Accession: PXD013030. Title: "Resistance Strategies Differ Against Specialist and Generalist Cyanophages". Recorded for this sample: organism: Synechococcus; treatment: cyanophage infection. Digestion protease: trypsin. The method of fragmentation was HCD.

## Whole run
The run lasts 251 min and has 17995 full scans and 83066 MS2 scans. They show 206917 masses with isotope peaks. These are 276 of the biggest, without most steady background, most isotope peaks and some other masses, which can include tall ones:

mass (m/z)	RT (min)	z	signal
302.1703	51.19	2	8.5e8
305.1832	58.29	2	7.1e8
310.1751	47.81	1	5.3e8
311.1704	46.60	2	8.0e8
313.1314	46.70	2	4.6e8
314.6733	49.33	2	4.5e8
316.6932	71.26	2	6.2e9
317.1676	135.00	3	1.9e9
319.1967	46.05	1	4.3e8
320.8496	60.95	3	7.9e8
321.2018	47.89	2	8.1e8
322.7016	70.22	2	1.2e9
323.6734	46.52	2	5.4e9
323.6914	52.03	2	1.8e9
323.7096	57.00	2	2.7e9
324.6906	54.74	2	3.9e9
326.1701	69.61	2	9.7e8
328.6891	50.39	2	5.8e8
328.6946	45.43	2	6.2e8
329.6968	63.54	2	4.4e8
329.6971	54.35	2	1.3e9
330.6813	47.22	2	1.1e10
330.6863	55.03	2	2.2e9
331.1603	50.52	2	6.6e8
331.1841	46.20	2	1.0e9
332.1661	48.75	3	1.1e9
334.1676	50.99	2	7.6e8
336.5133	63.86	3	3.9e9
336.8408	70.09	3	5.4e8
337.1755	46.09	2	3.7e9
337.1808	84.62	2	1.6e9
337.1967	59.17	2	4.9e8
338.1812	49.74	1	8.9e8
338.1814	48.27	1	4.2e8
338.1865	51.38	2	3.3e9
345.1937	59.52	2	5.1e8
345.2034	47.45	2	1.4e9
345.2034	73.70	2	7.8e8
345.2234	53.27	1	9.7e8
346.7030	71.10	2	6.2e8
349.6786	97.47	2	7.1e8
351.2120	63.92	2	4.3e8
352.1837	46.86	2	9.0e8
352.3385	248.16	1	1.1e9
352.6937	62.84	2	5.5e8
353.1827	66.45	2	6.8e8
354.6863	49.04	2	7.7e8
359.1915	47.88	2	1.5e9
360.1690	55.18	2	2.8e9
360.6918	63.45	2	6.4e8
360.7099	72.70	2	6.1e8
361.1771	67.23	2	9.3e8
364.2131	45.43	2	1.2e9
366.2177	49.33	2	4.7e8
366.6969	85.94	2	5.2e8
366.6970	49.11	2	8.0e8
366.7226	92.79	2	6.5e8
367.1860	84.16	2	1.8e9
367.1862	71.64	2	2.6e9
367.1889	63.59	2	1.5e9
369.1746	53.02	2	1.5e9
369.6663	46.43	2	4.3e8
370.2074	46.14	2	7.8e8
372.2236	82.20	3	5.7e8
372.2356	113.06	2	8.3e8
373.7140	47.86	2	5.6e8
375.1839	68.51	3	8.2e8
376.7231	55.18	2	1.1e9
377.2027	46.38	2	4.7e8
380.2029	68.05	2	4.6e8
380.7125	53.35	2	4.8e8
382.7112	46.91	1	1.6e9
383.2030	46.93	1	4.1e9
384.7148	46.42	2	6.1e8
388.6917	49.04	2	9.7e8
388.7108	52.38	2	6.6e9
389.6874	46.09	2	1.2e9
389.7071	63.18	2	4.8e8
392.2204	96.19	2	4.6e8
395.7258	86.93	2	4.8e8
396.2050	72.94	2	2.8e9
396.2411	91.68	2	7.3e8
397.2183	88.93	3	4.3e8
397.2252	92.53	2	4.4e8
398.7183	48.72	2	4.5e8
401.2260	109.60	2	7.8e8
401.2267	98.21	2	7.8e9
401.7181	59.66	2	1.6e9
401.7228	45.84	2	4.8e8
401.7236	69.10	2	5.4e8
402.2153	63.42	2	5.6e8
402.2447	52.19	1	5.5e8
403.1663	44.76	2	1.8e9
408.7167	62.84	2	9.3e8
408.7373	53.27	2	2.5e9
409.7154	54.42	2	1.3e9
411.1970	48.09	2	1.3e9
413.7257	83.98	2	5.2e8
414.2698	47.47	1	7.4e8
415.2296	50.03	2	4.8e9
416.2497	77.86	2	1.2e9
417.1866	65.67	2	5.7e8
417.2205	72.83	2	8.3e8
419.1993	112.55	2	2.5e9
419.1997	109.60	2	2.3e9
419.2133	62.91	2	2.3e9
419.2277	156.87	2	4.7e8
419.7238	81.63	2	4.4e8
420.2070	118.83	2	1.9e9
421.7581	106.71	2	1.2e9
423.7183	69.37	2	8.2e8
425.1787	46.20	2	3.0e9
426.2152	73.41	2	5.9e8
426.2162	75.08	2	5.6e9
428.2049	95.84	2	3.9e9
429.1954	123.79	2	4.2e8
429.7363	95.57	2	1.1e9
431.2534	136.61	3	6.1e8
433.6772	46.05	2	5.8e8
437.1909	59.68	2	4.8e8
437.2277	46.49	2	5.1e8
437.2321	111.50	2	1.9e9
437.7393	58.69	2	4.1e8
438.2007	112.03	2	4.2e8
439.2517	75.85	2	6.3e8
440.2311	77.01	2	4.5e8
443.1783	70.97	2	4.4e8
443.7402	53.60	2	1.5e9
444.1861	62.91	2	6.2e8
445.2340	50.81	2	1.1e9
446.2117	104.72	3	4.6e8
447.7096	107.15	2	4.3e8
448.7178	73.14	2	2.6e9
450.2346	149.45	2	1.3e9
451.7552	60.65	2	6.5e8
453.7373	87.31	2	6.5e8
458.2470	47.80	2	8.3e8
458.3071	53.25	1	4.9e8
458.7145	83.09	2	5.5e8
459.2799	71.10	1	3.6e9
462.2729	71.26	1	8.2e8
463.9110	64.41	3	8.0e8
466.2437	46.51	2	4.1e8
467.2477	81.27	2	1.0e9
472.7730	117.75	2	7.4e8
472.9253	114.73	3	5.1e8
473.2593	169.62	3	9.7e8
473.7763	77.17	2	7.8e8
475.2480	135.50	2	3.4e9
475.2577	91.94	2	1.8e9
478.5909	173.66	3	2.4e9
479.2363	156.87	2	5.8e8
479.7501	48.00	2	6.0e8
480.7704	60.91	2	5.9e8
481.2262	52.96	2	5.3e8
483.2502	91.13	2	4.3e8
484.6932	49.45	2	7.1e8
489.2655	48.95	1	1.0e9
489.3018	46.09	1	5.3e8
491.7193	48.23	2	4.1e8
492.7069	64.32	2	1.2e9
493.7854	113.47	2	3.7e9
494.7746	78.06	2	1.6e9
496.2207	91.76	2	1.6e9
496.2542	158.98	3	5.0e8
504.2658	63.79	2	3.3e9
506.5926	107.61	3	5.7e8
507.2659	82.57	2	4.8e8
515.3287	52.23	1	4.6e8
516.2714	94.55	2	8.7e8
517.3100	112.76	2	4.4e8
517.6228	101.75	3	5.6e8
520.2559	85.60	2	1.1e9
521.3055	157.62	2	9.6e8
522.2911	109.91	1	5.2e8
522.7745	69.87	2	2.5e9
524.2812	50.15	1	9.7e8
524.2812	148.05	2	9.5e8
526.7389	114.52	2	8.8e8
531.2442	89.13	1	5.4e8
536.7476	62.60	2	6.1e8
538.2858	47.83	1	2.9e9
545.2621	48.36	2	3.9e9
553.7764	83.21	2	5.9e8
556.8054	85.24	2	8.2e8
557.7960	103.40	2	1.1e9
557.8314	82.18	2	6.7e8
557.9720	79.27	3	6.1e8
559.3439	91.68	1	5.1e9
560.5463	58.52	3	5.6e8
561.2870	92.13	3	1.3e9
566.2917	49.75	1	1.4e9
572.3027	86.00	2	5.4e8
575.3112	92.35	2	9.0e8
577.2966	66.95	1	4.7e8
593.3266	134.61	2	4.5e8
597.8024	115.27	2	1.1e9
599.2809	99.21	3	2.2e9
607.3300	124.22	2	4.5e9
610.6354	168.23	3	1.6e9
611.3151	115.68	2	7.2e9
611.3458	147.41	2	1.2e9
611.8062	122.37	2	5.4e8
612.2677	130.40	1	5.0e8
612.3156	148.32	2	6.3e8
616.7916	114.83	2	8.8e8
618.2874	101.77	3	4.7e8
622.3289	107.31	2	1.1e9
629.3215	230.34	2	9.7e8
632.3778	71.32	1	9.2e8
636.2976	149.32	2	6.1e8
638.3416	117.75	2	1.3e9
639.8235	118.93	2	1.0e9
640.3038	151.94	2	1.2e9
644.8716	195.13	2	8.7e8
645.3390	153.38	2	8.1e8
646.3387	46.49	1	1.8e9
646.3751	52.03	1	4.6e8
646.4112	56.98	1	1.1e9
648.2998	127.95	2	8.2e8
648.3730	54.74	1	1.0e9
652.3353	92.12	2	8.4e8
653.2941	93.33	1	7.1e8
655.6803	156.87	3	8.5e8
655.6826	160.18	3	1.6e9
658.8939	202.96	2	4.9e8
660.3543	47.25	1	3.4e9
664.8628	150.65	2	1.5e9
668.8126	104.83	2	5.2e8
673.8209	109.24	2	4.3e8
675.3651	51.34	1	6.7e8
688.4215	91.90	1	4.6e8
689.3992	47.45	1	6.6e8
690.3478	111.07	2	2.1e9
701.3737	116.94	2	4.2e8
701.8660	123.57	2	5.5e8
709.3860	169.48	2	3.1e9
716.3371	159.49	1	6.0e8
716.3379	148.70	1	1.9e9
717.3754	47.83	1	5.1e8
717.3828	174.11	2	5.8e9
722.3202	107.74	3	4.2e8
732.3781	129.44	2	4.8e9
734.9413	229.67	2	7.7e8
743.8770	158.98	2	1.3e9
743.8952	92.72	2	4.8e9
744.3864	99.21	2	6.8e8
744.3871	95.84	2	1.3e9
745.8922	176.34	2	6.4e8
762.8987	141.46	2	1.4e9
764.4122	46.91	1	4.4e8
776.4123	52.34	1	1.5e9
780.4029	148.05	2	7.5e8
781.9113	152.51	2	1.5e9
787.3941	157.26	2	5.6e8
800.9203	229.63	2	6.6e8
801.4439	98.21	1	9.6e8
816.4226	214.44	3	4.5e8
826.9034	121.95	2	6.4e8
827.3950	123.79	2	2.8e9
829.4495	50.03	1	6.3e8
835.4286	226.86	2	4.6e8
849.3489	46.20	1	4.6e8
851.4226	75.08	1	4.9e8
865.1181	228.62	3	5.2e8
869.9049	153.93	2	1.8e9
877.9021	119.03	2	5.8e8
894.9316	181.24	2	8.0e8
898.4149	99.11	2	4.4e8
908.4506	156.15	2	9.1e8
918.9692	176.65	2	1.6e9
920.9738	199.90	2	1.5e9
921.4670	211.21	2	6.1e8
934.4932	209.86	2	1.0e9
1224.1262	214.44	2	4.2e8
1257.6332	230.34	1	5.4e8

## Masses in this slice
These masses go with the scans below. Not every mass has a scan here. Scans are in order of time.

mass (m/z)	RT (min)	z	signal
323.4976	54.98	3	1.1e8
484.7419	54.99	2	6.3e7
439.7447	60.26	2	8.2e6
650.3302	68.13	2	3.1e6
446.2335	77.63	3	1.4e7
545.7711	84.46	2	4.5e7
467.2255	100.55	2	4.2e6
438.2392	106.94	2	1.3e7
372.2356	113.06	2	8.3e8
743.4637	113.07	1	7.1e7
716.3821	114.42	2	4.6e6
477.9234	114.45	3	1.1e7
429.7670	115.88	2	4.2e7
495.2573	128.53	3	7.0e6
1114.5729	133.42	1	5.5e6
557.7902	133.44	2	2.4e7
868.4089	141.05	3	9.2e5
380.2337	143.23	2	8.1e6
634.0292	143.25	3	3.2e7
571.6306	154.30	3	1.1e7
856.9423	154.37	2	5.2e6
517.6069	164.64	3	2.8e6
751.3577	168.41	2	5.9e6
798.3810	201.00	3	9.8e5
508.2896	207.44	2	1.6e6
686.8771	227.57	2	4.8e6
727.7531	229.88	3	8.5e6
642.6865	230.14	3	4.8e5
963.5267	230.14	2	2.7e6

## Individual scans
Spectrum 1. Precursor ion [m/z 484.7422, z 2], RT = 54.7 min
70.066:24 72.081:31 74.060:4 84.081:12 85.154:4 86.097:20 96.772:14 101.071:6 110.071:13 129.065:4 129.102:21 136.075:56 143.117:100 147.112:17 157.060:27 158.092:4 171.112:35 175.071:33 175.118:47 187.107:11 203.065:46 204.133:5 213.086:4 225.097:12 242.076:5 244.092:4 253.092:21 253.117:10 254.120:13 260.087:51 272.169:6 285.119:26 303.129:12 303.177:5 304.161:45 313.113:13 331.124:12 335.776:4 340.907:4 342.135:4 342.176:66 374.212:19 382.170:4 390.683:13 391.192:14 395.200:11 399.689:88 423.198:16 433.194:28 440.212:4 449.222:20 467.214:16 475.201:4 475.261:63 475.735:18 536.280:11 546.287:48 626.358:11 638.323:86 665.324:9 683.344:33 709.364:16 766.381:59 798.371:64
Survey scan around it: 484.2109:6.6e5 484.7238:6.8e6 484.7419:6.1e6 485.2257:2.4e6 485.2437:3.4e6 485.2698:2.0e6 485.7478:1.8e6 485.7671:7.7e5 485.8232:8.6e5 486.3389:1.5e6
Ion assignments:
y1: 175.12
y2: 304.16
y4: 546.29
y5: 683.34
y5 2+: 342.18
y6: 798.37
y6 2+: 399.69
y7 2+: 449.22
b2: 171.11
b4: 423.20
b5: 536.28
b6: 665.32
y1-NH3: 158.09
y6-H2O 2+: 390.68
a2: 143.12
a4: 395.20
precursor-H2O 2+: 475.74
internal DH-CO: 225.10
internal DH: 253.09
immonium V: 72.08
immonium L/I: 86.10
immonium H: 110.07
Potential peptides:
1) AVDHIEER: 99%

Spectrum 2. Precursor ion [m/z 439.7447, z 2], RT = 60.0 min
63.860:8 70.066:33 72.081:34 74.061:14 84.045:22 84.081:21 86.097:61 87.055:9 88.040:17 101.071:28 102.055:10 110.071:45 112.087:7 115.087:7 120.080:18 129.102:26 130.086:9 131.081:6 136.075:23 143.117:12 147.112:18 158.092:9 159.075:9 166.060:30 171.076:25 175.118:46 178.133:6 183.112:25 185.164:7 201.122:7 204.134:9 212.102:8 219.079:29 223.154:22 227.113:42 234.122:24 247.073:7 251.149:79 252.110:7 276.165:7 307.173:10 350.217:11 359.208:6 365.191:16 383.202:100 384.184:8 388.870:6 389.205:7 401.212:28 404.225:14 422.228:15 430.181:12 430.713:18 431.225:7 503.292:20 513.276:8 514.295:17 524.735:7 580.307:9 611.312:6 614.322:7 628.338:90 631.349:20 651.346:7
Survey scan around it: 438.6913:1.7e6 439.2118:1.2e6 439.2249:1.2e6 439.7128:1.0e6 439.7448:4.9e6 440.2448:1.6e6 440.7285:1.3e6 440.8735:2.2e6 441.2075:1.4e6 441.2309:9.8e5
Ion assignments:
y1: 175.12
y3: 401.21
y4: 514.30
y5: 628.34
y6 2+: 383.20
b2: 251.15
b3: 365.19
y1-NH3: 158.09
y3-NH3: 384.18
y5-NH3: 611.31
a2: 223.15
internal HN: 252.11
immonium P: 70.07
immonium E-H2O: 84.05
immonium L/I: 86.10
immonium N: 87.06
immonium E: 102.06
immonium H: 110.07
immonium R-NH3: 112.09
Potential peptides:
1) LHNIPER: 99%

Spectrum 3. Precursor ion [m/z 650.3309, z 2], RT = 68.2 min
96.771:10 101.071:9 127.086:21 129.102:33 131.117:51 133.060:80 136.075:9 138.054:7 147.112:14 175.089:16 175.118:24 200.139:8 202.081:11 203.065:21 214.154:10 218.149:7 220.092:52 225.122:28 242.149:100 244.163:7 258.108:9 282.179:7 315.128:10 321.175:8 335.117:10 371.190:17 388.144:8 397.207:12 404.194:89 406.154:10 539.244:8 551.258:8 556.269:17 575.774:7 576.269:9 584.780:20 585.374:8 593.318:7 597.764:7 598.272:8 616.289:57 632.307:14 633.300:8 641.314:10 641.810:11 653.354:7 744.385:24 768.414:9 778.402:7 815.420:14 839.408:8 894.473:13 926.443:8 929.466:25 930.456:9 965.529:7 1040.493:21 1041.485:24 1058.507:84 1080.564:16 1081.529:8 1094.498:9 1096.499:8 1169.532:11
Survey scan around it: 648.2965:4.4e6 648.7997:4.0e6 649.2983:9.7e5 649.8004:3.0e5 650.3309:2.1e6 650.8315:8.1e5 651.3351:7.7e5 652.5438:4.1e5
Ion assignments:
y1: 133.06
y2: 220.09
y3: 335.12
y4: 406.15
y6: 616.29
y7: 744.39
y8: 815.42
y9: 929.47
y10: 1058.51
b2: 242.15
b3: 371.19
b5: 556.27
b9: 965.53
b10: 1080.56
y2-H2O: 202.08
y2-NH3: 203.07
y4-H2O: 388.14
y10-H2O: 1040.49
y10-NH3: 1041.49
y11-NH3: 1169.53
y11-H2O 2+: 584.78
b2-NH3: 225.12
b5-NH3: 539.24
a2: 214.15
precursor-NH3 2+: 641.81
internal AK: 200.14
internal QE: 258.11
internal PIA: 282.18
internal ENA: 315.13
internal PIAD: 397.21
immonium Q: 101.07
Potential peptides:
1) IQENAKPIADSN: 99%

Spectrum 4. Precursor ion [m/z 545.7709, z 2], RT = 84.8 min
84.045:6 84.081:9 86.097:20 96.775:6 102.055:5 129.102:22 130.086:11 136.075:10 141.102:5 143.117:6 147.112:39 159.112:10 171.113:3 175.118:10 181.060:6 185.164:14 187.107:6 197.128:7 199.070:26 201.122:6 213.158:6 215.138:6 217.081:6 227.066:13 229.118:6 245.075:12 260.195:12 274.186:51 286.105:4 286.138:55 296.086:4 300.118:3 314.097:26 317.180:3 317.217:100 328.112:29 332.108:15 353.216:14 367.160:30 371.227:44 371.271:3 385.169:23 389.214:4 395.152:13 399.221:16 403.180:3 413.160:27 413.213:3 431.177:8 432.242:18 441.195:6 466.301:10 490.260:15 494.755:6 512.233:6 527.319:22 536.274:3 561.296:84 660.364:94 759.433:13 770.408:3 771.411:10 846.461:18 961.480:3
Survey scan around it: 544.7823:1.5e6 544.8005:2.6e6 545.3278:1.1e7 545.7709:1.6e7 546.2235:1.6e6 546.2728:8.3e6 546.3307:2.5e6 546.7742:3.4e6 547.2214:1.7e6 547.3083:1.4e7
Ion assignments:
y1: 175.12
y2: 274.19
y3: 389.21
y4: 490.26
y5: 561.30
y6: 660.36
y7: 759.43
y8: 846.46
y9: 961.48
b2: 245.08
b3: 332.11
b4: 431.18
b2-H2O: 227.07
b3-H2O: 314.10
b4-H2O: 413.16
b5-H2O: 512.23
a1: 102.06
a2: 217.08
a4: 403.18
internal VVAT: 371.23
immonium E-H2O: 84.05
Potential peptides:
1) EDSVVATDVR: 99%

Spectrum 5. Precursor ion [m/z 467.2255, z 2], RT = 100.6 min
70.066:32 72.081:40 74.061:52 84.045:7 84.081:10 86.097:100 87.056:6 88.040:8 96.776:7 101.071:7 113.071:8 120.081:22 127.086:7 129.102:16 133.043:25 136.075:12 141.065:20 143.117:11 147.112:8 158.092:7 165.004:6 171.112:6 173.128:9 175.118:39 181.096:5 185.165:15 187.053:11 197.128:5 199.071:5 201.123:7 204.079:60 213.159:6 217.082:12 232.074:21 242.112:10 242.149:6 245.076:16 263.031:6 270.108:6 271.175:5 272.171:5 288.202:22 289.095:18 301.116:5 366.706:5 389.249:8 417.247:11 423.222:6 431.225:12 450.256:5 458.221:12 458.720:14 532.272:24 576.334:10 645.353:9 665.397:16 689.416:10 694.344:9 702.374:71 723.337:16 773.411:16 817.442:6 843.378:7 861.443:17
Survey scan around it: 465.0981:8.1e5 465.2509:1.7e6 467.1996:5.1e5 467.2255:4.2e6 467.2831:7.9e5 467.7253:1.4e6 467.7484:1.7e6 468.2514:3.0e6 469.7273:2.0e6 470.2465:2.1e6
Ion assignments:
y1: 175.12
y2: 288.20
y3: 417.25
y4: 532.27
y5: 645.35
y6: 702.37
y7: 773.41
b2: 232.07
b3: 289.10
y1-NH3: 158.09
y2-NH3: 271.18
a1: 133.04
a2: 204.08
precursor-H2O 2+: 458.22
internal GL-CO: 143.12
internal GL: 171.11
internal DE-CO: 217.08
internal AGL: 242.15
internal DE: 245.08
immonium E-H2O: 84.05
immonium L/I: 86.10
immonium D: 88.04
precursor-H2O 2+ isotope: 458.72
Potential peptides:
1) C(+57.02)AGLDEIR: 99%

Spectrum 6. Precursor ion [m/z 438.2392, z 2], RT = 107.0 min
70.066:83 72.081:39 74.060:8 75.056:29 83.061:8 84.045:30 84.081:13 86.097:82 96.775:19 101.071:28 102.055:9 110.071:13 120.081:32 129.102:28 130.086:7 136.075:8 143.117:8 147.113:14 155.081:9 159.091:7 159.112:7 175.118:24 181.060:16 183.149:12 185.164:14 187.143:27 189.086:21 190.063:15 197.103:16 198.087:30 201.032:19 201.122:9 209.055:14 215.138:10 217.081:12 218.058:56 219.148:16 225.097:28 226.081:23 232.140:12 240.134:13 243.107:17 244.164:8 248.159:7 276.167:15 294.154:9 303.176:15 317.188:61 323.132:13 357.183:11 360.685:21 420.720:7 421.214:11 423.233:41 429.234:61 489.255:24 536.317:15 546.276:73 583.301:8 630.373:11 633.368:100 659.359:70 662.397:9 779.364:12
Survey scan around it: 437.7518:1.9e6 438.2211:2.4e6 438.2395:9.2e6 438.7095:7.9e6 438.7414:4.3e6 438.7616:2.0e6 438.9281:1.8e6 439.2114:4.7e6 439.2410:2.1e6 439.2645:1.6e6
Ion assignments:
y1: 175.12
y2: 276.17
y3: 423.23
y4: 536.32
y5: 633.37
y5 2+: 317.19
b2: 243.11
b2-H2O: 225.10
b2-NH3: 226.08
b3-NH3: 323.13
a1: 101.07
precursor-H2O 2+: 429.23
immonium P: 70.07
immonium T: 74.06
immonium Q-NH3: 84.05
immonium L/I: 86.10
immonium F: 120.08
Potential peptides:
1) QNPLFTR: 99%

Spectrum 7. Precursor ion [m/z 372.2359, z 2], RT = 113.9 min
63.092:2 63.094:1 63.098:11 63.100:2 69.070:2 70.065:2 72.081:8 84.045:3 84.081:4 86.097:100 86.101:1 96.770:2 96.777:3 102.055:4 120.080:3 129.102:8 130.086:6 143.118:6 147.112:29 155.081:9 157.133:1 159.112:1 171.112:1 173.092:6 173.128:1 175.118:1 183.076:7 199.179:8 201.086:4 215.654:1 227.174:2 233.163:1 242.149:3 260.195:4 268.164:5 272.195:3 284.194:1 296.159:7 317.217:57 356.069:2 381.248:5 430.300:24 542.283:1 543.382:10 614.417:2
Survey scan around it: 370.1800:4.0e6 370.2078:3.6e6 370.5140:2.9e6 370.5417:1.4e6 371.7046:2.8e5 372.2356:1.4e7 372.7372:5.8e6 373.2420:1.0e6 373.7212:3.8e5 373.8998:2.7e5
Ion assignments:
y1: 147.11
y2: 260.20
y3: 317.22
y4: 430.30
y4 2+: 215.65
y5: 543.38
y5 2+: 272.20
y6: 614.42
b2: 201.09
y1-H2O: 129.10
y1-NH3: 130.09
b2-H2O: 183.08
b3-H2O: 296.16
a1: 102.06
a2: 173.09
internal IG-CO: 143.12
internal IG: 171.11
internal LI-CO: 199.18
internal LI: 227.17
internal LIG: 284.19
immonium E-H2O: 84.05
immonium K-NH3: 84.08
immonium L/I: 86.10
Potential peptides:
1) EALIGIK: 90%

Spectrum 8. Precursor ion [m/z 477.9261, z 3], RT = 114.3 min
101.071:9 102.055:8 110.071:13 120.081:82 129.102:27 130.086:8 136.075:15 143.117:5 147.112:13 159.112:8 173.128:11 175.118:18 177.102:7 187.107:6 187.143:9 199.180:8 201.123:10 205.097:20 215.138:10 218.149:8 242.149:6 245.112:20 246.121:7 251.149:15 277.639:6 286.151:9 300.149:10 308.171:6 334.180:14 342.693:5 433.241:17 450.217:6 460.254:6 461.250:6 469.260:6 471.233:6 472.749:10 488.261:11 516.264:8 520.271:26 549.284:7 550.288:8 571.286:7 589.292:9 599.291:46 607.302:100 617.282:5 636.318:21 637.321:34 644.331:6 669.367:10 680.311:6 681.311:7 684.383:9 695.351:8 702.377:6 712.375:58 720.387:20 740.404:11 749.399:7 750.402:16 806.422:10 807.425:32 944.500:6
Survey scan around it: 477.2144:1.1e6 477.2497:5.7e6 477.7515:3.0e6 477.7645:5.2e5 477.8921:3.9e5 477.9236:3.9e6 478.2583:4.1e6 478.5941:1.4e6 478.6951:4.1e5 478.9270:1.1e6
Ion assignments:
y1: 147.11
y2: 218.15
y5: 433.24
y6: 520.27
y7: 607.30
y8: 720.39
b2: 251.15
b3: 308.17
b4: 471.23
b5: 599.29
b5 2+: 300.15
b6: 712.38
y1-H2O: 129.10
y1-NH3: 130.09
y2-NH3: 201.12
y7-H2O: 589.29
y8-H2O: 702.38
y10-NH3: 944.50
y10-NH3 2+: 472.75
b6-NH3: 695.35
a6: 684.38
internal QL: 242.15
immonium Q: 101.07
immonium H: 110.07
immonium Y: 136.08
Potential peptides:
1) LHGYQLLSSGGTAK: 99%

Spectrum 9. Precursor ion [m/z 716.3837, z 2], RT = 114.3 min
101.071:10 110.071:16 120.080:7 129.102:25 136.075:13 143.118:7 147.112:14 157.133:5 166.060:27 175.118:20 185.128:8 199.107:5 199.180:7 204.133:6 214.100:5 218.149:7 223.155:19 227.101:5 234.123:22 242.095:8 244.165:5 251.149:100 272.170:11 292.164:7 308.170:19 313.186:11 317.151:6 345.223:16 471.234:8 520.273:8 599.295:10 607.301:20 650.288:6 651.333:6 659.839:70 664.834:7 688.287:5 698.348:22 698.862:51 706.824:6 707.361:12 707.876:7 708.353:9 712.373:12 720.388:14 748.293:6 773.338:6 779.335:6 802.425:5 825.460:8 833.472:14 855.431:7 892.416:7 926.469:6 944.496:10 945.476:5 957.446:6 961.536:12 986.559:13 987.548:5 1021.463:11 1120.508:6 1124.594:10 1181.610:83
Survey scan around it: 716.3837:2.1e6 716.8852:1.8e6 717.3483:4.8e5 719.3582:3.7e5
Same neutral mass as scan 8, at another charge and at about the same time. Recurring here: that scan's b4, b5, b6, y1, y2, y6, y7 and y8.
Ion assignments:
y1: 147.11
y2: 218.15
y6: 520.27
y7: 607.30
y8: 720.39
y9: 833.47
y10: 961.54
y11: 1124.59
y12: 1181.61
y13 2+: 659.84
b2: 251.15
b3: 308.17
b4: 471.23
b5: 599.30
b6: 712.37
b7: 825.46
y1-H2O: 129.10
y10-NH3: 944.50
y13-NH3 2+: 651.33
a2: 223.16
precursor-NH3 2+: 707.88
immonium Q: 101.07
immonium H: 110.07
immonium Y: 136.08
Potential peptides:
1) LHGYQLLSSGGTAK: 99%

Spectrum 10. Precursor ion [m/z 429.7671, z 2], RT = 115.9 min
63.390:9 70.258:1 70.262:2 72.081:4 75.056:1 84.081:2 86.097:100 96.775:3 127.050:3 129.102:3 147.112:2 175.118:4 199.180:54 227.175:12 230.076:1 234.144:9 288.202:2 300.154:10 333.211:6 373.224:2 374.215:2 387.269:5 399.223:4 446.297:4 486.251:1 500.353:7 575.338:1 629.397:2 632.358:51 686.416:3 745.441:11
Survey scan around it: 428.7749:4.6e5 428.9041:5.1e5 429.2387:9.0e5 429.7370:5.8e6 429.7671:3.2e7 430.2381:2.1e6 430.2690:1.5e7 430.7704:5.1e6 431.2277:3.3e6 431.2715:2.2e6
Ion assignments:
y1: 147.11
y3: 333.21
y4: 446.30
b2: 300.15
y1-H2O: 129.10
immonium V: 72.08
immonium K-NH3: 84.08
immonium L/I: 86.10
Potential peptides:
1) (+57.02)-ELILSVK: 25%
2) (+57.02)-ELIISVK: 25%
I/L variants: identical fragment masses.

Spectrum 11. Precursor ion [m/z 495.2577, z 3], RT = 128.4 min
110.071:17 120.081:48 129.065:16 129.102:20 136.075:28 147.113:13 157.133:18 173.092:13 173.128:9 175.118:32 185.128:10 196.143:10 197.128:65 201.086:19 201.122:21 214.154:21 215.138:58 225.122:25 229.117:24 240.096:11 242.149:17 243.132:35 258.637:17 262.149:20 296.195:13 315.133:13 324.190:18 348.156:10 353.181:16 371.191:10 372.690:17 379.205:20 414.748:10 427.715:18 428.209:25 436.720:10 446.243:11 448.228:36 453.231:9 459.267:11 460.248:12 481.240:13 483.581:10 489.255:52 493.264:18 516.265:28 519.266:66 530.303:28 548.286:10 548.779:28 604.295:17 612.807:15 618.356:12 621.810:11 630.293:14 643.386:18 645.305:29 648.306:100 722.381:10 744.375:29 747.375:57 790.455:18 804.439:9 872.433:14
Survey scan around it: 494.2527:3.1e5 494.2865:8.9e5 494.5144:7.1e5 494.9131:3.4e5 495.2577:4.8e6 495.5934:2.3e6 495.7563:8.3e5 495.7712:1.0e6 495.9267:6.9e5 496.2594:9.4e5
Ion assignments: -
Potential peptides: none found

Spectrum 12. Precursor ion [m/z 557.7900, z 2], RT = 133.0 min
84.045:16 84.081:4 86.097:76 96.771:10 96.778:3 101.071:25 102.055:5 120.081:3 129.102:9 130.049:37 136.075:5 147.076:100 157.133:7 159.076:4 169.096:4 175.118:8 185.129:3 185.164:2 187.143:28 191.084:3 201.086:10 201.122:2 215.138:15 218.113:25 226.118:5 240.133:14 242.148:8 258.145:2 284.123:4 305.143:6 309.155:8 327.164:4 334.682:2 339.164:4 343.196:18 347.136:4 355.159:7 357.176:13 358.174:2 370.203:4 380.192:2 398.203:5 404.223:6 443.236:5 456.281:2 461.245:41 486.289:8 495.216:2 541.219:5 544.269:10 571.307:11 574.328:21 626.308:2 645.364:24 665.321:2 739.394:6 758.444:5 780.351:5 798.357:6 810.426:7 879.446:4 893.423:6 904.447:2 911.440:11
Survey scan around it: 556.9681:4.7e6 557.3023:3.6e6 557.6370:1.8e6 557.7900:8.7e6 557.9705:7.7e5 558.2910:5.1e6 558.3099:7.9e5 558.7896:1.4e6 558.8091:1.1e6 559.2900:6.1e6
Ion assignments:
y1: 147.08
y2: 218.11
y3: 305.14
y6: 544.27
b2: 215.14
b3: 343.20
b4: 456.28
b5: 571.31
b7: 739.39
b8: 810.43
y1-NH3: 130.05
y2-NH3: 201.09
y4-H2O: 358.17
b9-H2O: 879.45
a2: 187.14
internal AS: 159.08
internal PA: 169.10
internal PAA: 240.13
internal LQ: 242.15
internal DPA: 284.12
internal PAAS: 327.16
internal DPAA: 355.16
internal QLD: 357.18
internal PAASA: 398.20
immonium Q-NH3: 84.05
immonium L/I: 86.10
immonium Q: 101.07
Potential peptides:
1) TLQLDPAASAQ: 99%

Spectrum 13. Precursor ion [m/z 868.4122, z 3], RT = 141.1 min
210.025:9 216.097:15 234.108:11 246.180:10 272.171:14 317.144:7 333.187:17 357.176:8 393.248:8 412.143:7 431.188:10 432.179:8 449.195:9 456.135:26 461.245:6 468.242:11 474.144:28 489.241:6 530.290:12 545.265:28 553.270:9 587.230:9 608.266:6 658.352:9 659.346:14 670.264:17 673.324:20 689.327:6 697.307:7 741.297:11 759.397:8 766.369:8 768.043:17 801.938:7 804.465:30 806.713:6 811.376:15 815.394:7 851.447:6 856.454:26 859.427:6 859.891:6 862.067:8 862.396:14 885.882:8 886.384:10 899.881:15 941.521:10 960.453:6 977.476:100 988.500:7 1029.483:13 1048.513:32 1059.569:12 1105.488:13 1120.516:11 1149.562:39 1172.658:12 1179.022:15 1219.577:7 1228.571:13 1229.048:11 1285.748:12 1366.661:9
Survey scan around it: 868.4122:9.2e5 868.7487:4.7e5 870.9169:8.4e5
Ion assignments: -
Potential peptides: unknown

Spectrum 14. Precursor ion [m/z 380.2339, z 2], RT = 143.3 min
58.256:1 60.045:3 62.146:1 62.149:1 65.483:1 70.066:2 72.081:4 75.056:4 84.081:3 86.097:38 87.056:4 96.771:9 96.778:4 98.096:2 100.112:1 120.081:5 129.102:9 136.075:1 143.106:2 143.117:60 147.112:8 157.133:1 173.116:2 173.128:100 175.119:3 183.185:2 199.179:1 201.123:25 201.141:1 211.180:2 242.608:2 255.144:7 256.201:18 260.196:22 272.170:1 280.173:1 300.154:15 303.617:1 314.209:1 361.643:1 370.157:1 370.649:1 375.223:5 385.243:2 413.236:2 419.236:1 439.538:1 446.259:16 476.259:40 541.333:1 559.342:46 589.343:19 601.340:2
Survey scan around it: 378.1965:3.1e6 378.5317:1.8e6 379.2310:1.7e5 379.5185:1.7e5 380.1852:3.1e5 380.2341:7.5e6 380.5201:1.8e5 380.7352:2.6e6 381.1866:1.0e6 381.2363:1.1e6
Ion assignments:
y1: 147.11
y2: 260.20
y3: 375.22
y4: 446.26
y5: 559.34
y5 2+: 280.17
b2: 201.12
b3: 314.21
b4: 385.24
y1-H2O: 129.10
y5-H2O: 541.33
a1: 60.05
a2: 173.13
internal LAD: 300.15
internal LLAD: 413.24
immonium K-NH3: 84.08
immonium L/I: 86.10
Potential peptides:
1) SLLADLK: 90%

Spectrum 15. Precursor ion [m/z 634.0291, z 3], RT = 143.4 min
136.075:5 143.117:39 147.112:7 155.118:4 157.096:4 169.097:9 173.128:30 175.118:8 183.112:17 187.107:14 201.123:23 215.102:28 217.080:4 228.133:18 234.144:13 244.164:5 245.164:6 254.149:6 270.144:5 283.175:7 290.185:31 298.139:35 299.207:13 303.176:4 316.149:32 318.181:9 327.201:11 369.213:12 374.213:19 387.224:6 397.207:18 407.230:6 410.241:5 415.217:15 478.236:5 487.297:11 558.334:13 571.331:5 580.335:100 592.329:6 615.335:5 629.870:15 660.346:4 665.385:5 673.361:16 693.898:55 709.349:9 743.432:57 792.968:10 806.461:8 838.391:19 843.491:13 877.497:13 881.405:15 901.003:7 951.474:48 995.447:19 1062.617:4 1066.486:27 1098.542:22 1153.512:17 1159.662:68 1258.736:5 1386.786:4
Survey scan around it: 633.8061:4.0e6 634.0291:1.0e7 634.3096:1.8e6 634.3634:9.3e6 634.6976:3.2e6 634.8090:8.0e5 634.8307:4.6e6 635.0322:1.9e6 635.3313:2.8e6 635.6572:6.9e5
Ion assignments:
y1: 147.11
y2: 234.14
y6: 592.33
y8: 806.46
y9: 877.50
y10: 1062.62
y11: 1159.66
y11 2+: 580.34
y12: 1258.74
y12 2+: 629.87
y13 2+: 665.39
y14: 1386.79
y14 2+: 693.90
y15 2+: 743.43
y16 2+: 792.97
y17 2+: 843.49
y18 2+: 901.00
b2: 215.10
b3: 316.15
b4: 415.22
y11-H2O 2+: 571.33
b3-H2O: 298.14
b4-H2O: 397.21
a2: 187.11
a4: 387.22
internal VG: 157.10
internal TV-CO: 173.13
internal TV-H2O: 183.11
internal TV: 201.12
internal DT: 217.08
internal VGA: 228.13
internal PK(+57.02): 283.18
internal VVGA: 327.20
Potential peptides:
1) VDTVVGAVPK(+57.02)ATLSGTISK: 75%

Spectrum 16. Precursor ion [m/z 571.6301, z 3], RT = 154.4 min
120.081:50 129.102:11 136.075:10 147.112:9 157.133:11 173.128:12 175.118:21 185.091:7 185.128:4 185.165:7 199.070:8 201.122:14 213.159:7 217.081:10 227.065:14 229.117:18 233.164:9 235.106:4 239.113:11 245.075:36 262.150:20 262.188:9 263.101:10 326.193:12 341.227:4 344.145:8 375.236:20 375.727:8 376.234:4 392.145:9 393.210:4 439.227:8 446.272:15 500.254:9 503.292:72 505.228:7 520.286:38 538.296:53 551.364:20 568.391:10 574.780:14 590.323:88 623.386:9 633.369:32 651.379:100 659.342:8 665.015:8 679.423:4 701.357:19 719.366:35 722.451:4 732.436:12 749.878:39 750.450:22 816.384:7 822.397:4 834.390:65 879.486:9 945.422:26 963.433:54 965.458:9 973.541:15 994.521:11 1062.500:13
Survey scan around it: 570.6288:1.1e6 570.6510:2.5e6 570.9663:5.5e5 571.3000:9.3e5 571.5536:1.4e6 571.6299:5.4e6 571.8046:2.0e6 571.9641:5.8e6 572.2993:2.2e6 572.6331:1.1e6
Ion assignments:
y1: 175.12
y2: 262.15
y3: 375.24
y4: 446.27
y5: 503.29
y6: 590.32
y7: 719.37
y8: 834.39
y9: 963.43
y10: 1062.50
b2: 239.11
b4: 439.23
b5: 538.30
b6: 651.38
b6 2+: 326.19
b7: 750.45
b7 2+: 375.73
b8: 879.49
b9: 994.52
y7-H2O: 701.36
y8-H2O: 816.38
y9-H2O: 945.42
b5-H2O: 520.29
b6-H2O: 633.37
b7-H2O: 732.44
a6: 623.39
a7: 722.45
internal AL-CO: 157.13
internal LS-CO: 173.13
internal AL: 185.13
internal VL-CO: 185.17
internal ES-H2O: 199.07
internal LS: 201.12
internal VL: 213.16
internal ES: 217.08
internal ED-H2O: 227.07
internal VE: 229.12
internal ED: 245.08
internal VED: 344.15
Potential peptides:
1) HTLSVLVEDESGALSR: 99%

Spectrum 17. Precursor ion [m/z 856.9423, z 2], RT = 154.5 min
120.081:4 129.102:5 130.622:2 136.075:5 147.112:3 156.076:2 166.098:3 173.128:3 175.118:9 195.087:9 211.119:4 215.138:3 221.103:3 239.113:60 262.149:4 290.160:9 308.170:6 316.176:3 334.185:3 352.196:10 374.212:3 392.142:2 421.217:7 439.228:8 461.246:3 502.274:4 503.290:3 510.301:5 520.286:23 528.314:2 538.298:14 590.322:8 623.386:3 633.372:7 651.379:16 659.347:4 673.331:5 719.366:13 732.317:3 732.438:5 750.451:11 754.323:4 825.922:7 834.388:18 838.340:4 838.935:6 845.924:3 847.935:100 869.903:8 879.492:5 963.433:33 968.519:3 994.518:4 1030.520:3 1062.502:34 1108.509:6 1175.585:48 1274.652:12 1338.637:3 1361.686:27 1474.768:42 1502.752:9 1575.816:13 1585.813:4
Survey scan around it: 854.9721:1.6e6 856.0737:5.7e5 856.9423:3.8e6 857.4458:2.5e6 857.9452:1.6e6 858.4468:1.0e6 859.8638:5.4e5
Same neutral mass as scan 16, at another charge and at about the same time. Recurring here: that scan's y1, y2, y5, y6, y7, y8, y9 and y10.
Ion assignments:
y1: 175.12
y2: 262.15
y5: 503.29
y6: 590.32
y7: 719.37
y8: 834.39
y9: 963.43
y10: 1062.50
y11: 1175.59
y12: 1274.65
y13: 1361.69
y14: 1474.77
y15: 1575.82
b2: 239.11
b3: 352.20
b4: 439.23
b5: 538.30
b6: 651.38
b7: 750.45
b8: 879.49
b9: 994.52
b13: 1338.64
b2-H2O: 221.10
b3-H2O: 334.19
b4-H2O: 421.22
b5-H2O: 520.29
b6-H2O: 633.37
b7-H2O: 732.44
a2: 211.12
a5: 510.30
a6: 623.39
precursor-H2O 2+: 847.94
internal TL: 215.14
Potential peptides:
1) HTLSVLVEDESGALSR: 99%

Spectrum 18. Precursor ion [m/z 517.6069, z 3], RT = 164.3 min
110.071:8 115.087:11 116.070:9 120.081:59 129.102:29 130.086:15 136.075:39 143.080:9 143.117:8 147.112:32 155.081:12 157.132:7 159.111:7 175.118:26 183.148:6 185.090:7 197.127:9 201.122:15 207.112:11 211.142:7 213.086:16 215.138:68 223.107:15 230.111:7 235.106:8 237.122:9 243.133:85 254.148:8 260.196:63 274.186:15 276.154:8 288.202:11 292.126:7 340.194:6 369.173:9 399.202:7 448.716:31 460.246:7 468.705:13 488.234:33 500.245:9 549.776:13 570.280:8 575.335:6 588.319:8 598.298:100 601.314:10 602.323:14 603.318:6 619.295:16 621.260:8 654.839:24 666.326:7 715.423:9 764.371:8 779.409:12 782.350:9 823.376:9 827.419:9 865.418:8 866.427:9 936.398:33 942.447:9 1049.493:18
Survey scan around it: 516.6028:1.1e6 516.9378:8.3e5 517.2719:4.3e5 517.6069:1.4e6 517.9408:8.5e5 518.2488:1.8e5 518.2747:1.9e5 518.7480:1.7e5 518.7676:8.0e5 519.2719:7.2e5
Ion assignments: -
Potential peptides: no reliable match

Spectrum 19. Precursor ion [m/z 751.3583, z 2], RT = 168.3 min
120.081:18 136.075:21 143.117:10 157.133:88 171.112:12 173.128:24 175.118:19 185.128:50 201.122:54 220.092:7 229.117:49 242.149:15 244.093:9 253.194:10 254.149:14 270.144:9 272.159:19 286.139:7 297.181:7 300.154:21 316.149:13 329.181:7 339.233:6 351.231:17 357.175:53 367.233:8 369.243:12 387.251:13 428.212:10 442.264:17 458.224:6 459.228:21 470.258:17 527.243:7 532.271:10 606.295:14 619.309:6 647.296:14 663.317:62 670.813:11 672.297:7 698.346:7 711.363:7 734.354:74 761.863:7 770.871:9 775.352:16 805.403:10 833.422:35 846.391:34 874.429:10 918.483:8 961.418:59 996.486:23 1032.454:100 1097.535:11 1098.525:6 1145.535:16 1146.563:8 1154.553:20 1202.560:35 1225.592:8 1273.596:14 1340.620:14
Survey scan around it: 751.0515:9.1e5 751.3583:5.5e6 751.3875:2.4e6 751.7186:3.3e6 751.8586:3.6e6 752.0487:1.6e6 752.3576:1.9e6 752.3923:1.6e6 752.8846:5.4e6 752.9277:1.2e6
Ion assignments:
y1: 175.12
y4: 532.27
y5: 647.30
y6: 775.35
y7: 846.39
y8: 961.42
y9: 1032.45
y10: 1145.54
y11: 1202.56
y12: 1273.60
b2: 229.12
b3: 300.15
b4: 357.18
b5: 470.26
a2: 201.12
a3: 272.16
a4: 329.18
a5: 442.26
internal LAG: 242.15
Potential peptides:
1) DLAGLADAQDELDR: 99%

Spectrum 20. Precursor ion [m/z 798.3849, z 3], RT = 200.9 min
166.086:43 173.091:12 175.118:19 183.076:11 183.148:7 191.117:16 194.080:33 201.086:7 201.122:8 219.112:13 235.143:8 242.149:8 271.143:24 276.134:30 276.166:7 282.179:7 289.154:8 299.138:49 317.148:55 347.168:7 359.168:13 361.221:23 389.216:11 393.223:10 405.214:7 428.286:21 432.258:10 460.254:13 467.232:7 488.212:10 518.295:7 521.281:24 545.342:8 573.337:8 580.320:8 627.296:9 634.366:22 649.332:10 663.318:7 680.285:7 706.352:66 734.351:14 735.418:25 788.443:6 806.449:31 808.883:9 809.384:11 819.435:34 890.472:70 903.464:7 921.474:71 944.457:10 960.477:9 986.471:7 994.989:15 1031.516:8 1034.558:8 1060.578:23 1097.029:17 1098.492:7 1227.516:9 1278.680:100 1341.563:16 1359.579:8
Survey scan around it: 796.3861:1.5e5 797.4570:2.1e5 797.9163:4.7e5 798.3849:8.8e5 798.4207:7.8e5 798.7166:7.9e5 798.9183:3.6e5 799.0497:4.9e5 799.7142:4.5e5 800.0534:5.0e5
Ion assignments:
y1: 175.12
y3: 393.22
y4: 521.28
y5: 634.37
y6: 735.42
y7: 806.45
y8: 921.47
y9: 1034.56
y14 2+: 808.88
y17 2+: 944.46
y18 2+: 994.99
y20 2+: 1097.03
b2: 201.09
b13: 1359.58
b13 2+: 680.29
y7-H2O: 788.44
y8-H2O: 903.46
y18-NH3 2+: 986.47
b2-H2O: 183.08
b5-H2O: 488.21
b12-H2O: 1227.52
b13-H2O: 1341.56
a2: 173.09
internal AGF: 276.13
internal QAF: 347.17
internal IQAF: 460.25
y14 2+ isotope: 809.38
Potential peptides:
1) EAGFTSLAHSDENIDATIQAFR: 99%

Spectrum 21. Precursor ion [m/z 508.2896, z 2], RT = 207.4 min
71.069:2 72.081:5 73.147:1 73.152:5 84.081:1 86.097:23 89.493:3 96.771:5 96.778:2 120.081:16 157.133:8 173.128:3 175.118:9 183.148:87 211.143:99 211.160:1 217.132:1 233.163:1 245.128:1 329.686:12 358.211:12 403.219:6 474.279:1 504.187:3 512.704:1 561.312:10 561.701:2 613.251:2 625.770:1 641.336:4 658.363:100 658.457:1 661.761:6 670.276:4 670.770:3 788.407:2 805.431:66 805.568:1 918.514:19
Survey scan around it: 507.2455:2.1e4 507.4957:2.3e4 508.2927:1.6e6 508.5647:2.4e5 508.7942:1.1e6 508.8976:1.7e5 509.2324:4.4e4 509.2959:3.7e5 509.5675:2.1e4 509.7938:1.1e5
Ion assignments:
y1: 175.12
y3: 474.28
y4: 561.31
y5: 658.36
y5 2+: 329.69
y6: 805.43
y6 2+: 403.22
y7: 918.51
b2: 211.14
b3: 358.21
y5-NH3: 641.34
y6-NH3: 788.41
a2: 183.15
internal FP-CO: 217.13
internal FP: 245.13
immonium L/I: 86.10
immonium F: 120.08
Potential peptides:
1) PLFPSWLR: 99%

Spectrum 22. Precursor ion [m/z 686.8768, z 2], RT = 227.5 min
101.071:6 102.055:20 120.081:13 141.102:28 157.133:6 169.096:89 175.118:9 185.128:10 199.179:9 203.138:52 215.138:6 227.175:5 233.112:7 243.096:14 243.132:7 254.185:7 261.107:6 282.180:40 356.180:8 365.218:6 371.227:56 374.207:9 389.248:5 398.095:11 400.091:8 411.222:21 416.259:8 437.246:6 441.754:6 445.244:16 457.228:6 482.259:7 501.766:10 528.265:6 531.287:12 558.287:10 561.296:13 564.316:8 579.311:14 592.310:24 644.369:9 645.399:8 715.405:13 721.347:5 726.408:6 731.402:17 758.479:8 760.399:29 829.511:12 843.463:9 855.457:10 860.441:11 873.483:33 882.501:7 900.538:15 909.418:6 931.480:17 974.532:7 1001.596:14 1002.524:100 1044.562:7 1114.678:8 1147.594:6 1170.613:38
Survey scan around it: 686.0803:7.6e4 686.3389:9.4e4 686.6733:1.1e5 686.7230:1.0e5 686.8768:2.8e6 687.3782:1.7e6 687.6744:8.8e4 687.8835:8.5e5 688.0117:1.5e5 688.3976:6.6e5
Ion assignments:
y2: 203.14
y4: 371.23
b5: 592.31
b7: 760.40
b8: 873.48
b9: 1002.52
b11: 1170.61
y2-H2O: 185.13
y5-H2O: 482.26
a5: 564.32
a9: 974.53
internal PAL: 282.18
internal PLY: 374.21
internal PALE: 411.22
internal PLYA: 445.24
internal PALEPA: 579.31
immonium E: 102.06
immonium F: 120.08
Potential peptides:
1) FPLYAPALEPALA: 90%

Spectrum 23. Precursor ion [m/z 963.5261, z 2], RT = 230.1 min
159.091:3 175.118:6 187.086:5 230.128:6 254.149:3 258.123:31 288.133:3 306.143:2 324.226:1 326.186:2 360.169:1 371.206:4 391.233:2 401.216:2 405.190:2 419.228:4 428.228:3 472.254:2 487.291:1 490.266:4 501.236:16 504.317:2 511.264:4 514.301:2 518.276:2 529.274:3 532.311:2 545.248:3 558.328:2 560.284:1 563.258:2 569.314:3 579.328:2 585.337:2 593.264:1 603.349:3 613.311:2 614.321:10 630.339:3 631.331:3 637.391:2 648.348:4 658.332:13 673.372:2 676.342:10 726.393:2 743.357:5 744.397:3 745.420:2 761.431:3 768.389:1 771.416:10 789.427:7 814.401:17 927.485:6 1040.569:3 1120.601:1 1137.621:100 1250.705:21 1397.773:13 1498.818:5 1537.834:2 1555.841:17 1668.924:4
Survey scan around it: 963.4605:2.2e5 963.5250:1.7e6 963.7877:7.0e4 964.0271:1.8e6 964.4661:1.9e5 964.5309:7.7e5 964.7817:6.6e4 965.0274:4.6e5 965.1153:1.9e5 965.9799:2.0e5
Ion assignments:
y1: 175.12
y4: 501.24
y5: 614.32
y7: 814.40
y8: 927.49
y9: 1040.57
y10: 1137.62
y10 2+: 569.31
y11: 1250.71
y12: 1397.77
y13: 1498.82
y14: 1555.84
y15: 1668.92
b2: 258.12
b3: 371.21
b4: 428.23
b5: 529.27
b6: 676.34
b7: 789.43
y10-NH3: 1120.60
y14-H2O: 1537.83
b5-H2O: 511.26
b6-H2O: 658.33
b7-H2O: 771.42
a2: 230.13
a6: 648.35
a7: 761.43
internal GTF-H2O: 288.13
internal GTF: 306.14
internal LPL: 324.23
internal IGTF: 419.23
internal PLIAEL: 637.39
immonium W: 159.09
Potential peptides:
1) AWIGTFLPLIAELPNDR: 99%

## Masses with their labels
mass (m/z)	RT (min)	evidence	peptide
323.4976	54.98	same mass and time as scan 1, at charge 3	AVDHIEER
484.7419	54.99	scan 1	AVDHIEER
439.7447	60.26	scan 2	LHNIPER
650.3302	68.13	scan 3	IQENAKPIADSN
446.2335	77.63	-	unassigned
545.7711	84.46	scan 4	EDSVVATDVR
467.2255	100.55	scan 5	C(+57.02)AGLDEIR
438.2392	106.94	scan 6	QNPLFTR
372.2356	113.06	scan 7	EALIGIK
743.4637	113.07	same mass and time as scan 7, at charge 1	EALIGIK
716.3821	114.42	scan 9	LHGYQLLSSGGTAK
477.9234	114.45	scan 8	LHGYQLLSSGGTAK
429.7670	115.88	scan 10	(+57.02)-ELILSVK (only a guess)
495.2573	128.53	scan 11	unassigned
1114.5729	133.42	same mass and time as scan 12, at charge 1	TLQLDPAASAQ
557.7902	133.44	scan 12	TLQLDPAASAQ
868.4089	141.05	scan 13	unassigned
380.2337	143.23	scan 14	SLLADLK
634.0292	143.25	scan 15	VDTVVGAVPK(+57.02)ATLSGTISK (uncertain)
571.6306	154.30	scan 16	HTLSVLVEDESGALSR
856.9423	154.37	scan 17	HTLSVLVEDESGALSR
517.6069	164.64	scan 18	unassigned
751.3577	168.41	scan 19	DLAGLADAQDELDR
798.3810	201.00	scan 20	EAGFTSLAHSDENIDATIQAFR
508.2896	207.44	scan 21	PLFPSWLR
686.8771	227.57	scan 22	FPLYAPALEPALA
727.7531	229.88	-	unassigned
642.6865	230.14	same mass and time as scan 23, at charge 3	AWIGTFLPLIAELPNDR
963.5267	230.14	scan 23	AWIGTFLPLIAELPNDR